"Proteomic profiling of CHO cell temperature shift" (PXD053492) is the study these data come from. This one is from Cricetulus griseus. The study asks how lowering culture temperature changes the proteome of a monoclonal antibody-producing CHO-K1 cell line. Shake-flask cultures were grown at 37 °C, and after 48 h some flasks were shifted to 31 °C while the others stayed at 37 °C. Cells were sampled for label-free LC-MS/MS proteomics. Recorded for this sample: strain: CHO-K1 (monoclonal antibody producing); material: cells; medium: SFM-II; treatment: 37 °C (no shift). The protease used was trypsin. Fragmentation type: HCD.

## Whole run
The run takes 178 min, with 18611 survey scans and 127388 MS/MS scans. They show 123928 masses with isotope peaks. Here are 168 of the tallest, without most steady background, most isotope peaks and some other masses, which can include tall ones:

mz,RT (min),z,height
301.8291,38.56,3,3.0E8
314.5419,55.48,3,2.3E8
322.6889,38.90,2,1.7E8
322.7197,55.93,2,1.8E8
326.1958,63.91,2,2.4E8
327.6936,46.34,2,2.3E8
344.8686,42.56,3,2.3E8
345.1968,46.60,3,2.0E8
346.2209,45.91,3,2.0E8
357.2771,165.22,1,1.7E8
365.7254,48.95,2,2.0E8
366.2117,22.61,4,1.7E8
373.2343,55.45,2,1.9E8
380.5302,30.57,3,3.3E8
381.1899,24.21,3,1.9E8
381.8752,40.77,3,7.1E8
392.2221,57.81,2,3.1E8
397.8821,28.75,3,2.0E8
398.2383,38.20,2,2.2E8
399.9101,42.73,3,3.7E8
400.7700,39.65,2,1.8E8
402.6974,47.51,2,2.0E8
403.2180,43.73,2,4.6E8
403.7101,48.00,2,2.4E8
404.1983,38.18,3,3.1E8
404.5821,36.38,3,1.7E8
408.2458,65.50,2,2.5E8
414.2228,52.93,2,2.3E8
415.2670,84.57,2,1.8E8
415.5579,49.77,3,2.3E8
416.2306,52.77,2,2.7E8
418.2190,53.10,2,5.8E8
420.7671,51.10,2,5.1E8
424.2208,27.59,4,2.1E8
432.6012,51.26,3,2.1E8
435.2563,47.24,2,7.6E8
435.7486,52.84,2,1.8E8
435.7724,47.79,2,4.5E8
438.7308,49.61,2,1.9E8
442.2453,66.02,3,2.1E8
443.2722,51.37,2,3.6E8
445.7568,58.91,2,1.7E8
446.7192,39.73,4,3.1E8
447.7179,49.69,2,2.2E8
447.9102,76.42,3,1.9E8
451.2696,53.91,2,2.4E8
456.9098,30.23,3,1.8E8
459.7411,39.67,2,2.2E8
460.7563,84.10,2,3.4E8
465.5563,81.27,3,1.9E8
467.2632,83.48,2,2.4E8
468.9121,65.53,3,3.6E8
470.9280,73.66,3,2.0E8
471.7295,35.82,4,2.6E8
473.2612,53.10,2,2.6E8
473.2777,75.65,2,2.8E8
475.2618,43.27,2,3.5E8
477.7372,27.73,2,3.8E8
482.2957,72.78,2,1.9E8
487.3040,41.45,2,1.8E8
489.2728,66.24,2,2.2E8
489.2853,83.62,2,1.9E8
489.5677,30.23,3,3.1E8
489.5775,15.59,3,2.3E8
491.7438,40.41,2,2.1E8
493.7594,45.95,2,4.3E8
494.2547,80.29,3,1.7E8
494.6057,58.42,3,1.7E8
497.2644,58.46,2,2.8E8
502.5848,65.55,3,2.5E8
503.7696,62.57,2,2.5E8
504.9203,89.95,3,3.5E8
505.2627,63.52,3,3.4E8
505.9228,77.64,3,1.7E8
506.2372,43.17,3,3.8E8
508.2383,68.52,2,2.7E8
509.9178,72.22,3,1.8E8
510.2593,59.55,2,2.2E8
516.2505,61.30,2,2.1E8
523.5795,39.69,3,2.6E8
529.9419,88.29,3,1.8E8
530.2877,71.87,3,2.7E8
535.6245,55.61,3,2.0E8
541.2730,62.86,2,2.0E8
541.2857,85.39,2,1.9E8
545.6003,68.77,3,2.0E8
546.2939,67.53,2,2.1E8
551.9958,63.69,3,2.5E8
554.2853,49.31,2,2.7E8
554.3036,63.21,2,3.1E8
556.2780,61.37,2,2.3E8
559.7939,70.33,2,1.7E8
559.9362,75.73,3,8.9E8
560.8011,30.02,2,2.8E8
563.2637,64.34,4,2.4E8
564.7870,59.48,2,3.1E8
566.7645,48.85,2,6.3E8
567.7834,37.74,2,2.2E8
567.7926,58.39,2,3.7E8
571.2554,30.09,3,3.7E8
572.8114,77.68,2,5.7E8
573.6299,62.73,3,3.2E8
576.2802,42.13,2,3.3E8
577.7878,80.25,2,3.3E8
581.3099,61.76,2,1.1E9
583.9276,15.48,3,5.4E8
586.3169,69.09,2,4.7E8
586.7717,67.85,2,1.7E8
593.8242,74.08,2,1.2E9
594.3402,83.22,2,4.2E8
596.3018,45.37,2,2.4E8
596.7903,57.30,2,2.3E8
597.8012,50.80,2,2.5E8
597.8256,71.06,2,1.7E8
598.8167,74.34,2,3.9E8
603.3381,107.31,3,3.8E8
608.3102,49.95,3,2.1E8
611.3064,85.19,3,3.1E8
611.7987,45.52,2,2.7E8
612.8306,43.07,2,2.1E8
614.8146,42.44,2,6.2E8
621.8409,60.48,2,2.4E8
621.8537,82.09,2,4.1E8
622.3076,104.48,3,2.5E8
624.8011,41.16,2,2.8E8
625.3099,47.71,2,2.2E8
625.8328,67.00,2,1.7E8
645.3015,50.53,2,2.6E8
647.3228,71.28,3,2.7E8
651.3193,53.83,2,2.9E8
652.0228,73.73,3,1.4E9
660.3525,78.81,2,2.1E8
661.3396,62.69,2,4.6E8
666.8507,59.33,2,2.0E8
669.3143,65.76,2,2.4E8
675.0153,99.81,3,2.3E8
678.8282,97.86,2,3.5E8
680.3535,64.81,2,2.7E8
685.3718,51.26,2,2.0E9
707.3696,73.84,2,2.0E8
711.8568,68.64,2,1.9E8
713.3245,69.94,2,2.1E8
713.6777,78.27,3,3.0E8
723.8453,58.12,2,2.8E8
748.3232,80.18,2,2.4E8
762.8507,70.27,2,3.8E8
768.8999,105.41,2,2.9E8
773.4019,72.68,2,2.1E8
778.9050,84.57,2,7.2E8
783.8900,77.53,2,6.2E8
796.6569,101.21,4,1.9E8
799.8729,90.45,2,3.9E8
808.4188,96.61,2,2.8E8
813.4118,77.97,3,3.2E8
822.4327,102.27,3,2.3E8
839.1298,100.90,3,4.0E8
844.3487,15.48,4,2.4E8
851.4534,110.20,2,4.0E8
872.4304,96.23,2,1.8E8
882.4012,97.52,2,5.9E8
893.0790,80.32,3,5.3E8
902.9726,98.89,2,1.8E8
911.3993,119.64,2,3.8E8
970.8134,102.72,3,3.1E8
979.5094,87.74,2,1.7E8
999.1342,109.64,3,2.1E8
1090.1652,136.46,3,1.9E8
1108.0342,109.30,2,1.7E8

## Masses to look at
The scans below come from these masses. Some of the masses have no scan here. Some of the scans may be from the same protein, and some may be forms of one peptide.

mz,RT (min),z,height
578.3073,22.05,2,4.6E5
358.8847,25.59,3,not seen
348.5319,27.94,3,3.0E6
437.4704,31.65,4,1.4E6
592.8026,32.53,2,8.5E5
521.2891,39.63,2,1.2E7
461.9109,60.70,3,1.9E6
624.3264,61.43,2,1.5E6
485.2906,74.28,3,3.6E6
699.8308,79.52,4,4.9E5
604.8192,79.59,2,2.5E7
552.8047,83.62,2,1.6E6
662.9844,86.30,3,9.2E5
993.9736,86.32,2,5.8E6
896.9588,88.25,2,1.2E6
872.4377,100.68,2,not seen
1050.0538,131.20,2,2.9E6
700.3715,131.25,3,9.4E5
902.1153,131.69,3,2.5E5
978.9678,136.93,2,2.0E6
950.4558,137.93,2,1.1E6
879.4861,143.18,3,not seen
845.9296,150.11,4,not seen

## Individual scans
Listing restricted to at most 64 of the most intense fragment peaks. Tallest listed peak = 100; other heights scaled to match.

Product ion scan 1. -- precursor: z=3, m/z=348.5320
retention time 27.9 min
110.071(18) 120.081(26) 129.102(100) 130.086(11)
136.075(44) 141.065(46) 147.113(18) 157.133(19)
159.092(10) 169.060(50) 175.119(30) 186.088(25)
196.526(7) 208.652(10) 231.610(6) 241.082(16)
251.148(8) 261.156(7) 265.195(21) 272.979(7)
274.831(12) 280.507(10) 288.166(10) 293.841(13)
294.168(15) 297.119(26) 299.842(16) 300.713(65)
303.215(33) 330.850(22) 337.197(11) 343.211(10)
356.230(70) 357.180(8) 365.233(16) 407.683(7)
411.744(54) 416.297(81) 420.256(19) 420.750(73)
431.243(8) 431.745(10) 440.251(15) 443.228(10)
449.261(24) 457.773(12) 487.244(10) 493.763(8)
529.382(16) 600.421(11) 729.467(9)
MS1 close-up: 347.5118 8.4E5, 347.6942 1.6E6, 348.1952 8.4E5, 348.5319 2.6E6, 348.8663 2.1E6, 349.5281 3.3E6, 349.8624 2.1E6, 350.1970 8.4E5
Candidate peptides: {"EGQEAILKR": "99%"}
Annotation: b2-H2O (169.060); y1 (175.119); int. GQ (186.088); y3 2+ (208.652); y4 2+ (265.195); b3-H2O (297.119); y5 2+ (300.713); y2 (303.215); y6-H2O 2+ (356.230); y6 2+ (365.233); y3 (416.297); y7-H2O 2+ (420.256); y7-NH3 2+ (420.750); y8-NH3 2+ (449.261); y8 2+ (457.773); y4 (529.382); y5 (600.421); y6 (729.467)

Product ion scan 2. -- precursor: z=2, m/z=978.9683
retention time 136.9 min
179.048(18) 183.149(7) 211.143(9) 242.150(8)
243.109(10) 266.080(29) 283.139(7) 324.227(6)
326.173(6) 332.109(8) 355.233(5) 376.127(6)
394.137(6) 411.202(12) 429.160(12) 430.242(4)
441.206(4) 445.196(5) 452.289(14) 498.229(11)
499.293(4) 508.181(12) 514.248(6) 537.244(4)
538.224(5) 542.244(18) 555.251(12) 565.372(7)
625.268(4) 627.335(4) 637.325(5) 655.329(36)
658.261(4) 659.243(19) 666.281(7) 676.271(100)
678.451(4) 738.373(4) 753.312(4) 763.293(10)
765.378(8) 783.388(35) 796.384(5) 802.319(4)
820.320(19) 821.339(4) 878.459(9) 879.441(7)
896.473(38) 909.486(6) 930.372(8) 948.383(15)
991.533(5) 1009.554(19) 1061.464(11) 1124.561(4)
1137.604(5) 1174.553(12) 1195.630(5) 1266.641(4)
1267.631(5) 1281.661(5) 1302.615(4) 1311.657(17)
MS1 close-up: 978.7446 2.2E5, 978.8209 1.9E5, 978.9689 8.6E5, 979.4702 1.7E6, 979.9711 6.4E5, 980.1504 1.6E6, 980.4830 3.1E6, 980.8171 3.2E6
Candidate peptides: {"TDDPLLQLLQGSPANQSC[+57.0215]": "99%"}
Annotation: y1 (179.048); int. PL-CO (183.149); int. PL (211.143); int. LQ (242.150); int. NQ (243.109); y2 (266.080); int. PAN (283.139); int. PLL (324.227); int. DPL (326.173); b3 (332.109); int. LLQ (355.233); y3-H2O (376.127); y3 (394.137); b4 (429.160); int. PLLQ (452.289); int. PANQS (498.229); y4 (508.181); a5 (514.248); b5 (542.244); int. PLLQL (565.372); a6 (627.335); b6-H2O (637.325); b6 (655.329); y6-H2O (658.261); y6-NH3 (659.243); y6 (676.271); int. PLLQLL (678.451); y7 (763.293); b7-H2O (765.378); b7 (783.388); y8-H2O (802.319); y8 (820.320); b8-H2O (878.459); b8-NH3 (879.441); b8 (896.473); y9-H2O (930.372); y9 (948.383); b9-H2O (991.533); b9 (1009.554); y10 (1061.464); b10 (1137.604); y11 (1174.553); b12 (1281.661); y12 (1302.615)

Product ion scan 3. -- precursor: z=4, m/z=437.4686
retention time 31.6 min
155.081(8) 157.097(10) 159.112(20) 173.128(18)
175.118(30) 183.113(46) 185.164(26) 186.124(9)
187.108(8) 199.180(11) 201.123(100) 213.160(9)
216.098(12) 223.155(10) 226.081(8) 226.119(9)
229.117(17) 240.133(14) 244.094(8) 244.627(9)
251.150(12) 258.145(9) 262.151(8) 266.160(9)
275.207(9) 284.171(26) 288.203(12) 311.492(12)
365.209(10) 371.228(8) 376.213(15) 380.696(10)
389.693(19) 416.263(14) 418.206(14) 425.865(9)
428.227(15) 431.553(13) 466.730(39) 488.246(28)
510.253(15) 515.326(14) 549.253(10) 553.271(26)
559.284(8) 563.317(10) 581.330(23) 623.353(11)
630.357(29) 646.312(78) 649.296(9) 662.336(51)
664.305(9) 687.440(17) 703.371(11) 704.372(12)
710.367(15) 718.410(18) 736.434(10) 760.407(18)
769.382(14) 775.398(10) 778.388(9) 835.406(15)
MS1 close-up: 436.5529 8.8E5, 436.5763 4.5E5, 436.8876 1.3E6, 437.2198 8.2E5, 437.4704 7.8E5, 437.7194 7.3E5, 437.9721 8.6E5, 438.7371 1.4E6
Candidate peptides: {"EVEKLESPGPQGPDHK": "90%"}
Annotation: a2 (201.123); b2 (229.117); y2-H2O (266.160); y2 (284.171); y9 3+ (311.492); int. EKL (371.228); y7-H2O 2+ (380.696); y7 2+ (389.693); y8 2+ (418.206); y9 2+ (466.730); y10 2+ (510.253); y5 (553.271); b5-H2O (581.330); y6-NH3 (664.305); b6-H2O (710.367); y7 (778.388); y8 (835.406)

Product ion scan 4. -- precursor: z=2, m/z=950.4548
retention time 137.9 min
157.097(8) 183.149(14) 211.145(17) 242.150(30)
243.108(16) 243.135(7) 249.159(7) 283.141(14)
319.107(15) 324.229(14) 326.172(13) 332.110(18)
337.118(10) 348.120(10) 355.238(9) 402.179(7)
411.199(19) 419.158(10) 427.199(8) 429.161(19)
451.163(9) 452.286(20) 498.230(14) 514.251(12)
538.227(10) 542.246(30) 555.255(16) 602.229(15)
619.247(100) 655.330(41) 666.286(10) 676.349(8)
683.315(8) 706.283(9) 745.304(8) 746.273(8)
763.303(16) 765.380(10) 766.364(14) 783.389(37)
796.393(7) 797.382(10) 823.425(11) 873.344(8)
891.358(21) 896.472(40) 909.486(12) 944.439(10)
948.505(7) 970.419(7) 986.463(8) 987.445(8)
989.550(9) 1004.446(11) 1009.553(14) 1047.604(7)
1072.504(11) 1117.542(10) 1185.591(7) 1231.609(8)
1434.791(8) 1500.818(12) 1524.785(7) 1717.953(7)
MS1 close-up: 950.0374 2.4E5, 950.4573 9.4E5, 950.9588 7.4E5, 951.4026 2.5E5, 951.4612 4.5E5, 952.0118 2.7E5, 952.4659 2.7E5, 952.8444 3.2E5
Compared with scan 2, the neutral mass is about 57.03 Da lighter. The peaks in common include scan 2's b3, b4, b5, b6, b7, b8 and b9. Moved by the same mass: that scan's y3 to 337.118, y4 to 451.163, y6 to 619.247, y7 to 706.283, y8 to 763.303.
Candidate peptides: {"TDDPLLQLLQGSPANQSC": "99%"}
Annotation: int. PL-CO (183.149); int. PL (211.145); int. LQ (242.150); int. NQ (243.108); int. PAN (283.141); y3-H2O (319.107); int. PLL (324.229); int. DPL (326.172); b3 (332.110); y3 (337.118); int. PANQ (411.199); b4 (429.161); y4 (451.163); int. PLLQ (452.286); int. PANQS (498.230); a5 (514.251); b5 (542.246); y6-NH3 (602.229); y6 (619.247); b6 (655.330); y7 (706.283); y8-NH3 (746.273); y8 (763.303); b7-H2O (765.380); b7-NH3 (766.364); b7 (783.389); y9-H2O (873.344); y9 (891.358); b8 (896.472); y10 (1004.446); b9 (1009.553)

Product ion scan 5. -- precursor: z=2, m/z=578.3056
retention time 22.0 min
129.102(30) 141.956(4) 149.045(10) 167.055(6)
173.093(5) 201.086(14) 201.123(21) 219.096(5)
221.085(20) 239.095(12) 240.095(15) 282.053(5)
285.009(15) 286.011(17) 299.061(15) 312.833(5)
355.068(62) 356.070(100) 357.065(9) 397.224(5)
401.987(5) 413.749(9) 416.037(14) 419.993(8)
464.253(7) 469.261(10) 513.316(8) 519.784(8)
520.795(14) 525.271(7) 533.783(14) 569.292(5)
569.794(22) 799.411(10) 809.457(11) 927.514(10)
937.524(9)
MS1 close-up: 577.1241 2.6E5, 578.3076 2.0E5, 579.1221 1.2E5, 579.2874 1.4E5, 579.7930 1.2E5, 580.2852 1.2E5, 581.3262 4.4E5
Candidate peptides: {"DLKRPAQQEA": "99%"}
Annotation: y2-H2O (201.086); a2 (201.123); y2 (219.096); y8 2+ (464.253); b8 2+ (469.261); b4 (513.316); y9 2+ (520.795); b9-NH3 2+ (525.271); b9 2+ (533.783); precursor-NH3 2+ (569.794); y7 (799.411); b7 (809.457); y8 (927.514); b8 (937.524)

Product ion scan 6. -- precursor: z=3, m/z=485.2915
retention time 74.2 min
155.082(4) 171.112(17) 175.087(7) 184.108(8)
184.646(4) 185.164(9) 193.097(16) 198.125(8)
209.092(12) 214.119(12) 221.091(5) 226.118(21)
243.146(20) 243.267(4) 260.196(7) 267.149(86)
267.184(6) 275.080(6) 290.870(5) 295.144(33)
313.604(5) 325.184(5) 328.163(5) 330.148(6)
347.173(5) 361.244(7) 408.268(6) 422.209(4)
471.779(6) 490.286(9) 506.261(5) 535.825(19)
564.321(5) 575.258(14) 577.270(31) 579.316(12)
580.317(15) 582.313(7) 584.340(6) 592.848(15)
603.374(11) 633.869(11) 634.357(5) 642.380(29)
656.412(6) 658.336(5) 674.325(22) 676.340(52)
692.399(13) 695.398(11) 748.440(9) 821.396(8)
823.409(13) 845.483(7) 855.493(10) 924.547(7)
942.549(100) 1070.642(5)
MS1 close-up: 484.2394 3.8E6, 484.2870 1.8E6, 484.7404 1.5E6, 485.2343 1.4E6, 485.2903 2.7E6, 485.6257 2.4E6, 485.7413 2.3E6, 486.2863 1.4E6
Candidate peptides: {"GLVNKPELLELTK": "99%"}
Annotation: b2 (171.112); y3 (361.244); y8 2+ (471.779); y4 (490.286); y9 2+ (535.825); int. PELLE (582.313); y10 2+ (592.848); y5 (603.374); y11-NH3 2+ (633.869); y11 2+ (642.380); int. PELLEL (695.398); y8 (942.549); y9 (1070.642)

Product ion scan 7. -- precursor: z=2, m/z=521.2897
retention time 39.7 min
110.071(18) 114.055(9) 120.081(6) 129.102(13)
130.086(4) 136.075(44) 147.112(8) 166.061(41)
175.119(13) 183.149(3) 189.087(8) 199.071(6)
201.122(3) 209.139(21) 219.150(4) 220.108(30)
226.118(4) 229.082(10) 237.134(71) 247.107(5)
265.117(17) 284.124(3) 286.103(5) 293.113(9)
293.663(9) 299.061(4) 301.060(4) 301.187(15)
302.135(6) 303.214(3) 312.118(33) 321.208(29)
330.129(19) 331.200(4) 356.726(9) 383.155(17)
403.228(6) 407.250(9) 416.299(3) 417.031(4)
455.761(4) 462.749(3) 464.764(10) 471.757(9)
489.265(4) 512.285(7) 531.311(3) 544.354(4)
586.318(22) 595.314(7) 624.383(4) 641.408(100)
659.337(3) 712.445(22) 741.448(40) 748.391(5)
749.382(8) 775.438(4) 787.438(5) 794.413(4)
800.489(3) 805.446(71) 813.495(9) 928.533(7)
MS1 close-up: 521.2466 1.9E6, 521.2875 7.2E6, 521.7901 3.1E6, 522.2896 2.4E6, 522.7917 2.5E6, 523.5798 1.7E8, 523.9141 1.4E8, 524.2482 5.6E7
Candidate peptides: {"[+42.0106]-ADTAPQLKR": "90%"}
Annotation: b1 (114.055); y1 (175.119); b2 (229.082); a3 (302.135); y2 (303.214); b3-H2O (312.118); y5 2+ (321.208); b3 (330.129); y6 2+ (356.726); b4-H2O (383.155); y7 2+ (407.250); y3 (416.299); y8-H2O 2+ (455.761); y8 2+ (464.764); precursor-H2O 2+ (512.285); y4 (544.354); y5-NH3 (624.383); y5 (641.408); y6 (712.445); y7 (813.495)

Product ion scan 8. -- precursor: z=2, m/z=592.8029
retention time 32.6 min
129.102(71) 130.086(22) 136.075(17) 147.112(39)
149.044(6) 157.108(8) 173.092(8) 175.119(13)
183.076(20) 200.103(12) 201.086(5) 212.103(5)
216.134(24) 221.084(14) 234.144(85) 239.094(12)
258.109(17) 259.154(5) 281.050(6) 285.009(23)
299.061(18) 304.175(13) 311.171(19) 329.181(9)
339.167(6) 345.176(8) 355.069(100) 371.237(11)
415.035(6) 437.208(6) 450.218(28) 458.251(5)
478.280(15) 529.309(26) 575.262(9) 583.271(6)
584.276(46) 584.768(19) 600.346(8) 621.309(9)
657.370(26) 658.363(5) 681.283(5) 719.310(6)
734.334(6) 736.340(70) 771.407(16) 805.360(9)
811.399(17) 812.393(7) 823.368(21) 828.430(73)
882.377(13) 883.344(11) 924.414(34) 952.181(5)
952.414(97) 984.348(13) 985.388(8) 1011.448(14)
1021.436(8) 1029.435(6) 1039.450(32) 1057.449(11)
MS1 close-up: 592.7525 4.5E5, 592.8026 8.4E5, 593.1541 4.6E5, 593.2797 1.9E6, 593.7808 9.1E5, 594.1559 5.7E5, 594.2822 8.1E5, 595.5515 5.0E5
Candidate peptides: {"EAGVGNGASAPVR": "99%"}
Annotation: y1-H2O (157.108); a2 (173.092); y1 (175.119); b2-H2O (183.076); b2 (201.086); b3 (258.109); y7 2+ (329.181); b4-H2O (339.167); y3 (371.237); y5 (529.309); y6 (600.346); y7 (657.370); y8 (771.407); y9-NH3 (811.399); y9 (828.430)
Likely interfering peptide: RFPGYDSESK, charge 2, m/z 593.28; its peaks: y1 (147.112); y2 (234.144); b2 (304.175); y4 (450.218); b4 (458.251); b5 (621.309); b6 (736.340); b7 (823.368); y8 (882.377); b8 (952.414); b9 (1039.450)

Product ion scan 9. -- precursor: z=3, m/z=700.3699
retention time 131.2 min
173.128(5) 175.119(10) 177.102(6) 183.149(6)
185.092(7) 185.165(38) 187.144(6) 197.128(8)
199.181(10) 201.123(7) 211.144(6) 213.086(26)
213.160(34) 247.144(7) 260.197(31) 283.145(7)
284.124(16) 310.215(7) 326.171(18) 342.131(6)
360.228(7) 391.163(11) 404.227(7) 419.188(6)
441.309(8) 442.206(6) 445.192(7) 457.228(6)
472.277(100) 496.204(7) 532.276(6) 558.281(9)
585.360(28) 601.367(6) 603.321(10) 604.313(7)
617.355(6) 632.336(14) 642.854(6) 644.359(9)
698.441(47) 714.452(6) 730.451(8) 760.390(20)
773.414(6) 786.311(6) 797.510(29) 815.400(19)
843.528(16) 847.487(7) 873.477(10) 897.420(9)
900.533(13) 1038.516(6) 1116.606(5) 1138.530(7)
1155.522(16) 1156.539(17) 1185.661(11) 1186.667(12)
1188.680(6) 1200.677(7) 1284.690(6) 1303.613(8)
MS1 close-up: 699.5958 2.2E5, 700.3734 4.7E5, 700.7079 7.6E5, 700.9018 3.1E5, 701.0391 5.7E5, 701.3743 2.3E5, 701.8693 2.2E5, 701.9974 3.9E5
Candidate peptides: {"IVFENPDPADGFVLIPDLK": "99%"}
Annotation: int. IP-CO (183.149); int. PD-CO (185.092); a2 (185.165); int. IP (211.144); int. PD (213.086); b2 (213.160); int. VF (247.144); y2 (260.197); int. DPA (284.124); int. IPD (326.171); b3 (360.228); int. FEN (391.163); y4 (472.277); int. PDPAD (496.204); y5 (585.360); b5 (603.321); y12 2+ (642.854); y6 (698.441); y7 (797.510); b7 (815.400); b11 (1155.522)

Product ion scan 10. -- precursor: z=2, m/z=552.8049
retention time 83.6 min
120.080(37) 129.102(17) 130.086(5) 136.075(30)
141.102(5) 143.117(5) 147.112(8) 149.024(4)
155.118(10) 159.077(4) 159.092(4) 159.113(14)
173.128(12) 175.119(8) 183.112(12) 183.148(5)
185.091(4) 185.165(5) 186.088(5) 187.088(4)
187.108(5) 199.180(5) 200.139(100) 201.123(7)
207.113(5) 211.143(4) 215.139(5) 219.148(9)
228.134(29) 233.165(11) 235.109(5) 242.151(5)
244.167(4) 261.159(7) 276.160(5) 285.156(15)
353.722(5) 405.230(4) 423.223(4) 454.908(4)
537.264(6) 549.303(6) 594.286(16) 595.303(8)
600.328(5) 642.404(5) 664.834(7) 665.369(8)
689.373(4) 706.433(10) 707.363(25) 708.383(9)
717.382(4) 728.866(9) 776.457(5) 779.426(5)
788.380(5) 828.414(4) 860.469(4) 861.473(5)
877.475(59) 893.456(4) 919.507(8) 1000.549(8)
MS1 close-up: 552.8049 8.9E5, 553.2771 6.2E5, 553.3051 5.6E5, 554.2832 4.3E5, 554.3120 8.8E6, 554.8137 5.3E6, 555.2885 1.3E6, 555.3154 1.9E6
Candidate peptides: {"NIGILGNFEK": "99%"}
Annotation: immonium F (120.080); y1-H2O (129.102); y1-NH3 (130.086); y1 (147.112); a2 (200.139); b2 (228.134); b3 (285.156); y3 (423.223); y4 (537.264); y5 (594.286); y6 (707.363); y8 (877.475)

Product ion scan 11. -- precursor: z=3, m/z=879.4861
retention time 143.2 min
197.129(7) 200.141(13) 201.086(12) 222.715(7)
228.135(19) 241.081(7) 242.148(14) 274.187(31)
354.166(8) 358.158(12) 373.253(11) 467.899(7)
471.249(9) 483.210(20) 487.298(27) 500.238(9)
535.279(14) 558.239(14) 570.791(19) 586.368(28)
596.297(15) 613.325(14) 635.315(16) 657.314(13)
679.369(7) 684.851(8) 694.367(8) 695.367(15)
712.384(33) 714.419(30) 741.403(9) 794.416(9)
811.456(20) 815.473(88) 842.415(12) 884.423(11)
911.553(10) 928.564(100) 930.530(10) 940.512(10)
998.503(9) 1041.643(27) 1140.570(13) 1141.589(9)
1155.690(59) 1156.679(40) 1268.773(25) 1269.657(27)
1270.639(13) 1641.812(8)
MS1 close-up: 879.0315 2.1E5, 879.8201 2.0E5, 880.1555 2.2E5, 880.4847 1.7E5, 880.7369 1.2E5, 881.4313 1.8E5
Candidate peptides: {"QLEELVVEEAEVLNILTQVNVVR": "99%"}
Annotation: int. LN-CO (200.141); int. EA (201.086); int. LN (228.135); b2 (242.148); y2 (274.187); b3-NH3 (354.166); int. VEE (358.158); y3 (373.253); int. EELV (471.249); b4-NH3 (483.210); y4 (487.298); b4 (500.238); y5 (586.368); b5-NH3 (596.297); b5 (613.325); b6-H2O (694.367); b6-NH3 (695.367); b6 (712.384); y6 (714.419); b7-NH3 (794.416); b7 (811.456); y7 (815.473); y8 (928.564); b8 (940.512); y9 (1041.643); b10 (1140.570); y10 (1155.690); y11 (1268.773)

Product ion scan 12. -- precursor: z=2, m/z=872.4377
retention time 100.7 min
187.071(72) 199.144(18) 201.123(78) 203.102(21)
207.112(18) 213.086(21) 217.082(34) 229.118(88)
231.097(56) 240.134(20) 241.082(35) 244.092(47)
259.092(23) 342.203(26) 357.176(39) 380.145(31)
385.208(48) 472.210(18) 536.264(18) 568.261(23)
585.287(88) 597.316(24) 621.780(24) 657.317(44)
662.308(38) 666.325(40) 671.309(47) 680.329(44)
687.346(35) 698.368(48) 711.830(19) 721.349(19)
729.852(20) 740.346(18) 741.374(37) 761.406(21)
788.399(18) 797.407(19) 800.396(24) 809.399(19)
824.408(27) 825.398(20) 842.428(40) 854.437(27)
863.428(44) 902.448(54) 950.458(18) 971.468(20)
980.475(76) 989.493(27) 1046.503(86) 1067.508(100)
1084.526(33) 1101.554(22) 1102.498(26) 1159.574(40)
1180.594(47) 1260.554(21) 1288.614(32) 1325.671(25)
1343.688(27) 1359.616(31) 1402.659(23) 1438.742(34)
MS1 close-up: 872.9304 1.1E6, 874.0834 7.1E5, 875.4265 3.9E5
Candidate peptides: {"DLLNELGSPKEELTEG": "99%"}
Annotation: y2-H2O (187.071); a2 (201.123); int. TE-CO (203.102); int. TE-H2O (213.086); b2 (229.118); int. TE (231.097); int. EE-H2O (241.082); int. NE (244.092); int. EE (259.092); b3 (342.203); int. LNE (357.176); b5-NH3 (568.261); b5 (585.287); b6 (698.368); b14-H2O 2+ (761.406); b8-H2O (824.408); b8-NH3 (825.398); b8 (842.428); precursor-H2O 2+ (863.428); y8 (902.448); y9-H2O (971.468); y9 (989.493); y10 (1046.503); y11 (1159.574); y12 (1288.614); b12 (1325.671); y13 (1402.659); b13 (1438.742)

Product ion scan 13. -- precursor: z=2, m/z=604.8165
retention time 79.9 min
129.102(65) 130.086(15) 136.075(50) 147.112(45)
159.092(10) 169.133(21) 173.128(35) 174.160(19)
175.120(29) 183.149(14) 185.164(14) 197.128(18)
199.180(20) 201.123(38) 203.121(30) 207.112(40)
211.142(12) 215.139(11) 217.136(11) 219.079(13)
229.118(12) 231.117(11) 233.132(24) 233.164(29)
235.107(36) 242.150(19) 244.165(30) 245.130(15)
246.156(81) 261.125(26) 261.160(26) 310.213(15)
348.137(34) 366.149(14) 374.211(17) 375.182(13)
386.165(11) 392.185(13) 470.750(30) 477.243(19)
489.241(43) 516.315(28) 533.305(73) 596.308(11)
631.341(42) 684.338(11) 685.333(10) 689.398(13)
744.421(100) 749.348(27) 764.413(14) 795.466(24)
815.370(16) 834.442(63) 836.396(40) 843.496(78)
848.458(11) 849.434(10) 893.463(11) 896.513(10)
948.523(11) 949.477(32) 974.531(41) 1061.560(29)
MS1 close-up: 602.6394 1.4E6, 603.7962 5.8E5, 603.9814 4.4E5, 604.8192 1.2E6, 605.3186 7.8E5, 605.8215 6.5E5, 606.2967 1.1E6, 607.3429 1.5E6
Candidate peptides: {"FSMVIDNGVVK": "99%"}
Annotation: y1-H2O (129.102); y1-NH3 (130.086); y1 (147.112); a2 (207.112); b2 (235.107); b3-H2O (348.137); b3 (366.149); int. DNGV (386.165); y5 (516.315); precursor-NH3 2+ (596.308); y6 (631.341); y7 (744.421); y8 (843.496); y9 (974.531); y10 (1061.560)

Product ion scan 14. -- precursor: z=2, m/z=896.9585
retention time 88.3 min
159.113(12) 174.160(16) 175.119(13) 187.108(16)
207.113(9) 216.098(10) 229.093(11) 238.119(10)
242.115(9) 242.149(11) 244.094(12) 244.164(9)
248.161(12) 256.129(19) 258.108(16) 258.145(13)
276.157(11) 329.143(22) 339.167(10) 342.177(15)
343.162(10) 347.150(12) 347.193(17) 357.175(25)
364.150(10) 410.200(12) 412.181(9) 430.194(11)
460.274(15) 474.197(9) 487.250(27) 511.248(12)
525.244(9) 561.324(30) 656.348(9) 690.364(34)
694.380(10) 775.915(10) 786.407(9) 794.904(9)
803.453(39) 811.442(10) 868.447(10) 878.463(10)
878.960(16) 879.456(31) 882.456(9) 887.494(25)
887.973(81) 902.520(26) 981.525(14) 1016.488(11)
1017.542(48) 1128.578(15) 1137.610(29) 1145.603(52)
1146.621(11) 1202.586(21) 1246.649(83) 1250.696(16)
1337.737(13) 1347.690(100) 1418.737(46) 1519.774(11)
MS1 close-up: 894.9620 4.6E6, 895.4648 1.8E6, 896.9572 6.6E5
Candidate peptides: {"VSSTATTQDVIETLAEK": "99%"}
Annotation: a2 (159.113); b2 (187.108); int. QD-CO (216.098); int. QD (244.094); b3-H2O (256.129); y2-H2O (258.145); y2 (276.157); int. QDV (343.162); y3 (347.193); b4-H2O (357.175); y4 (460.274); y5 (561.324); y6 (690.364); y15-H2O 2+ (794.904); y7 (803.453); y8 (902.520); y9 (1017.542); y10-NH3 (1128.578); y10 (1145.603); y11 (1246.649); y12 (1347.690); y13 (1418.737); y14 (1519.774)

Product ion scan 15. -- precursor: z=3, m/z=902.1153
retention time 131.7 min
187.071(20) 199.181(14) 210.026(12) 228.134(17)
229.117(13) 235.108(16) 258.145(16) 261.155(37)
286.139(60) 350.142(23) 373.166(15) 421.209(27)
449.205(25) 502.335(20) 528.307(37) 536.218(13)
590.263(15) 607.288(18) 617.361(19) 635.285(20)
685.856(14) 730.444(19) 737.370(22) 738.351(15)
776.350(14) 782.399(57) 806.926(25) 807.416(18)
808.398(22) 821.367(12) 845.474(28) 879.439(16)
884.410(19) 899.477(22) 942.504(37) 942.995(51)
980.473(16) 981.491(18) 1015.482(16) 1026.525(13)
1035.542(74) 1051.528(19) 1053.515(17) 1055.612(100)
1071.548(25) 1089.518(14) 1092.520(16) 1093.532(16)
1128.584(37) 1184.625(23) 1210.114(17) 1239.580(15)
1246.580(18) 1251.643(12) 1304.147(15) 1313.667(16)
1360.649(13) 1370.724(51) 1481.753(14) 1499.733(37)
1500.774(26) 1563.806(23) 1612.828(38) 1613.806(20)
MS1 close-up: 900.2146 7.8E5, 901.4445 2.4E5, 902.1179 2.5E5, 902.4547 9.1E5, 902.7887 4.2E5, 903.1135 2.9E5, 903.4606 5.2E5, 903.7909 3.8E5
Candidate peptides: {"VGEYWWSAILEGEEPIDIDKINK": "99%"}
Annotation: int. GE (187.071); int. IN (228.134); int. ID (229.117); a3 (258.145); y2 (261.155); b3 (286.139); int. WW (373.166); a4 (421.209); b4 (449.205); y4 (502.335); y9 2+ (528.307); int. GEYW (536.218); a5 (607.288); y5 (617.361); b5 (635.285); y12 2+ (685.856); y6 (730.444); y14 2+ (806.926); b6 (821.367); y7 (845.474); y17 2+ (942.504); y18-H2O 2+ (1026.525); y18 2+ (1035.542); y9 (1055.612); b9 (1092.520); b9 isotope (1093.532); y19 2+ (1128.584); y20 2+ (1210.114); y12 (1370.724); y13-H2O (1481.753); y14 (1612.828)

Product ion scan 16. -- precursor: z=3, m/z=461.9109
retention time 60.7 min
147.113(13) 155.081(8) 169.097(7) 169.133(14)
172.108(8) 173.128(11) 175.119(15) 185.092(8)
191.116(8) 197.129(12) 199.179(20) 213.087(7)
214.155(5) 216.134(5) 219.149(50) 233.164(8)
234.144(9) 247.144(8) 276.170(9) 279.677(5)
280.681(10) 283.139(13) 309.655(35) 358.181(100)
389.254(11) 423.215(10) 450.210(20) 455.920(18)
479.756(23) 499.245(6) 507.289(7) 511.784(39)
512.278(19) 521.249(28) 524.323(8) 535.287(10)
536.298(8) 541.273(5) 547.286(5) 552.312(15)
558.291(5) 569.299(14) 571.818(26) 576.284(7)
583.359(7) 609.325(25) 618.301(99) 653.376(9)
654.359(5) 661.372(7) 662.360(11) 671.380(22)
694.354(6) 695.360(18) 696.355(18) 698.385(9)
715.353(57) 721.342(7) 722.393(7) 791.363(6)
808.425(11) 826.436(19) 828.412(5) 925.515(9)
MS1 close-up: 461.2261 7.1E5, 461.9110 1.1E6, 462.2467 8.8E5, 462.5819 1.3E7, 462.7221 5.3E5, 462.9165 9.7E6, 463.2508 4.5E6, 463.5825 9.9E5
Candidate peptides: {"FVDPVQDHVLSK": "99%"}
Annotation: y1 (147.113); y2-H2O (216.134); a2 (219.149); y2 (234.144); b2 (247.144); y9 2+ (511.784); b5 (558.291); y10 2+ (569.299); y5 (583.359); y6 (698.385); y7-H2O (808.425); y7 (826.436); y8 (925.515)

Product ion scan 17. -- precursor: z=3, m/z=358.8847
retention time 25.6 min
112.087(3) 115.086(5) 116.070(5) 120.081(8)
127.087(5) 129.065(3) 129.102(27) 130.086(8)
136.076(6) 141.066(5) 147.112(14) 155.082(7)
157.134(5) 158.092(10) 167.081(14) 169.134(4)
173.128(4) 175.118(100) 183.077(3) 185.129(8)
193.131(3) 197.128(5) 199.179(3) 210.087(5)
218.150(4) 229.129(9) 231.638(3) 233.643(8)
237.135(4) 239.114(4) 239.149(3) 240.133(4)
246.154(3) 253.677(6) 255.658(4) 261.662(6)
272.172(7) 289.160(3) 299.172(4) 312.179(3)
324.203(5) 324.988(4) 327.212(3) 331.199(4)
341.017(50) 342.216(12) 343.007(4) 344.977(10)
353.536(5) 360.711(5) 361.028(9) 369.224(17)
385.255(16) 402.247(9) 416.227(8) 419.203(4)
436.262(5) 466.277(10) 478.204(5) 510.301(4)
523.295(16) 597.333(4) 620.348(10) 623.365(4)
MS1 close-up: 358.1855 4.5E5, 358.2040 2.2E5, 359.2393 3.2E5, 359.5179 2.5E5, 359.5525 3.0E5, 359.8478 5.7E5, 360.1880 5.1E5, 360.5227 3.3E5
Candidate peptides: {"QKPVVGPPPR": "95%"}
Annotation: immonium R-NH3 (112.087); b2-H2O 2+ (120.081); y1-NH3 (158.092); y1 (175.118); y4 2+ (233.643); b2-H2O (239.149); b2-NH3 (240.133); y2 (272.172); y3 (369.224); b8 2+ (402.247); y4 (466.277); y5 (523.295)

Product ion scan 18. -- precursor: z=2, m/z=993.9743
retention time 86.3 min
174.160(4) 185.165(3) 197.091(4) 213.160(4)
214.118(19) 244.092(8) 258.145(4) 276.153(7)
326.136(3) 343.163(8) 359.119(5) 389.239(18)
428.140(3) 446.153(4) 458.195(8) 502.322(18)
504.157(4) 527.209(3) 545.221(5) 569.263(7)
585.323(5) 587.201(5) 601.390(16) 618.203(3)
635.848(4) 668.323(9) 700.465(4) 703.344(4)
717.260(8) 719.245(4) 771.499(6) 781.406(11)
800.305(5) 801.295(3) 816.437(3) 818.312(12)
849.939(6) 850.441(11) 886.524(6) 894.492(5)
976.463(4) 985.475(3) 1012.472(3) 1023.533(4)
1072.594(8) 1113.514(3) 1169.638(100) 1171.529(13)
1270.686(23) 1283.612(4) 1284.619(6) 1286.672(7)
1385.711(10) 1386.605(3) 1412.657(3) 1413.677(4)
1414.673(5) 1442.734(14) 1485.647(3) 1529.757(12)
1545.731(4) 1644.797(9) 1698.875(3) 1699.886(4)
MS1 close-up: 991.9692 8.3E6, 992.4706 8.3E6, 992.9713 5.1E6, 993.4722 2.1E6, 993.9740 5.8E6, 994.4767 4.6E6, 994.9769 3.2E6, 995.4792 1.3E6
Candidate peptides: {"VNEDSGDTPGEDAVVILEK": "99%"}
Annotation: int. VI-CO (185.165); b2-NH3 (197.091); int. VI (213.160); b2 (214.118); int. NE (244.092); y2-H2O (258.145); y2 (276.153); b3-NH3 (326.136); b3 (343.163); int. NED (359.119); y3 (389.239); int. NEDS (446.153); b4 (458.195); y4 (502.322); b5-H2O (527.209); b5 (545.221); y11 2+ (585.323); y5 (601.390); y12 2+ (635.848); y6 (700.465); b7 (717.260); y7 (771.499); b8-H2O (800.305); b8-NH3 (801.295); b8 (818.312); y8 (886.524); precursor-NH3 2+ (985.475); y10 (1072.594); y11 (1169.638); y12 (1270.686); y13 (1385.711); y14 (1442.734); b15 (1485.647); y15 (1529.757); y16 (1644.797)

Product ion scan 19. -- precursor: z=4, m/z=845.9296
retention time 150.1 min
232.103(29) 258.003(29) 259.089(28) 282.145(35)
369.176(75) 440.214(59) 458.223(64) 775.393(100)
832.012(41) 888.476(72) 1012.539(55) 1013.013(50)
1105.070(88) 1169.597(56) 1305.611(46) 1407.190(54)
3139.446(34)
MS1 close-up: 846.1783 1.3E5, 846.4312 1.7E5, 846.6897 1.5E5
Candidate peptides: {"[+42.0106]-ASVSALTEELESVTNELHAIDIQIQELTER": "60%"}
Annotation: b3-H2O (282.145); b4-H2O (369.176); b5-H2O (440.214); b5 (458.223); y6 (775.393); y7 (888.476); y19 2+ (1105.070); y20 2+ (1169.597)

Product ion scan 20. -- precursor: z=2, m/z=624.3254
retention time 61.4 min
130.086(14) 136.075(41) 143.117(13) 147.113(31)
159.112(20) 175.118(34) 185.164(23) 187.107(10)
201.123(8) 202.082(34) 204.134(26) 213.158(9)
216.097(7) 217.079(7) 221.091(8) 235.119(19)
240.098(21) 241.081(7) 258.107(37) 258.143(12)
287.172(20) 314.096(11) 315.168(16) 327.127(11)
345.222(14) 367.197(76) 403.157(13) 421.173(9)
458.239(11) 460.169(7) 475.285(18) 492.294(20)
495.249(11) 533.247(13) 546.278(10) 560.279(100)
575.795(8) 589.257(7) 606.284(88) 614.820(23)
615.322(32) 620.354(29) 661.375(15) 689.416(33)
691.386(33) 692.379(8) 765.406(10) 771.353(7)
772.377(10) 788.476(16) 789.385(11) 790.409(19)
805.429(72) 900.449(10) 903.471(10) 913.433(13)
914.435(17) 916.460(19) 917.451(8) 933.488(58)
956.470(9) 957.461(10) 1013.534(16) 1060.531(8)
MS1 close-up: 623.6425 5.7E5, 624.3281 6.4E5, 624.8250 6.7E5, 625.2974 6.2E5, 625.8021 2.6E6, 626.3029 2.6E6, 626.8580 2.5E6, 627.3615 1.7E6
Candidate peptides: {"DSEQVTISLQK": "90%"}
Annotation: y1-NH3 (130.086); y1 (147.113); y2-NH3 (258.143); b3-H2O (314.096); b4 (460.169); y4 (475.285); precursor-H2O 2+ (615.322); y6 (689.416); y7 (788.476)

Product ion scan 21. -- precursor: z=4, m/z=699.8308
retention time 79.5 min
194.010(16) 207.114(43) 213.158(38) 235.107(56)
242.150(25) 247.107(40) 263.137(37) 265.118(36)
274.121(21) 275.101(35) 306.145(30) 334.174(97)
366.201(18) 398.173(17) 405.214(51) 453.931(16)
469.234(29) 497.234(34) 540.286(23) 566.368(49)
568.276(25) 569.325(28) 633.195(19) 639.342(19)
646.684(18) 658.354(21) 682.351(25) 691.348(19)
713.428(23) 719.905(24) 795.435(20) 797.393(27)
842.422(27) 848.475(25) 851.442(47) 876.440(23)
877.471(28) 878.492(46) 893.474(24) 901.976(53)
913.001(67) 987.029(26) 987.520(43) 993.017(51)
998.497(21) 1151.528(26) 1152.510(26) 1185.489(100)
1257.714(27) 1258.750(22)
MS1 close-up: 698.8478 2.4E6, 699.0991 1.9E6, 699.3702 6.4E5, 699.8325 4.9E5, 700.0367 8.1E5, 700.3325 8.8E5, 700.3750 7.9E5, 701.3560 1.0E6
Candidate peptides: unidentified

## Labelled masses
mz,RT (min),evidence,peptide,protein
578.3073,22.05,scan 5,DLKRPAQQEA,Cab39
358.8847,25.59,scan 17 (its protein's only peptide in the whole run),QKPVVGPPPR,Tudor domain-containing protein 3 (A0A061ILG4) (rests on one peptide)
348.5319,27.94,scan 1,EGQEAILKR,Dcps
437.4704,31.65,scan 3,EVEKLESPGPQGPDHK,Nudcd3
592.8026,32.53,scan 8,EAGVGNGASAPVR,Dcps
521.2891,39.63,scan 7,[+42.0106]-ADTAPQLKR,Dcps
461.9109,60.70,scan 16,FVDPVQDHVLSK,Afdn
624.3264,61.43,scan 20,DSEQVTISLQK,Recql
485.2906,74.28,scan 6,GLVNKPELLELTK,Arpin (A0A8C2MW47)
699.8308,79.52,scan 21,no label,-
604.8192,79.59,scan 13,FSMVIDNGVVK,Prdx5
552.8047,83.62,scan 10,NIGILGNFEK,Mrpl51
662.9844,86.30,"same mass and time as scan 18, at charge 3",VNEDSGDTPGEDAVVILEK,Dcps
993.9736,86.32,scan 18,VNEDSGDTPGEDAVVILEK,Dcps
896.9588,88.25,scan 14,VSSTATTQDVIETLAEK,Afdn
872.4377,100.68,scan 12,DLLNELGSPKEELTEG,Wdr11
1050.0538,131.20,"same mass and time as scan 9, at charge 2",IVFENPDPADGFVLIPDLK,Dcps
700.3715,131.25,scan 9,IVFENPDPADGFVLIPDLK,Dcps
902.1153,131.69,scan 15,VGEYWWSAILEGEEPIDIDKINK,Nudcd3
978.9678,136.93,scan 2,TDDPLLQLLQGSPANQSC[+57.0215],Dcps
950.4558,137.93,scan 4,TDDPLLQLLQGSPANQSC,Dcps
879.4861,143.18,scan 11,QLEELVVEEAEVLNILTQVNVVR,Ddx49
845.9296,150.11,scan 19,[+42.0106]-ASVSALTEELESVTNELHAIDIQIQELTER (uncertain),"Recql, if the peptide is right"

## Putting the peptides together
- Scans 1, 2, 4, 7, 8, 9 and 18: 6 peptides of m7GpppX diphosphatase (Dcps, G3HFJ1). These scans cover residues 2-10, 28-40, 67-85, 188-206, 246-254 and 322-339 of its 339 residues.
- Scans 3 and 15: 2 peptides of NudC domain-containing protein 3 (Nudcd3, G3HMA9). These scans cover residues 128-143 and 270-292 of its 363 residues.
- Scans 14 and 16: 2 peptides of Afadin (Afdn, A0A8C2M102). These scans cover residues 62-78 and 485-496 of its 1814 residues.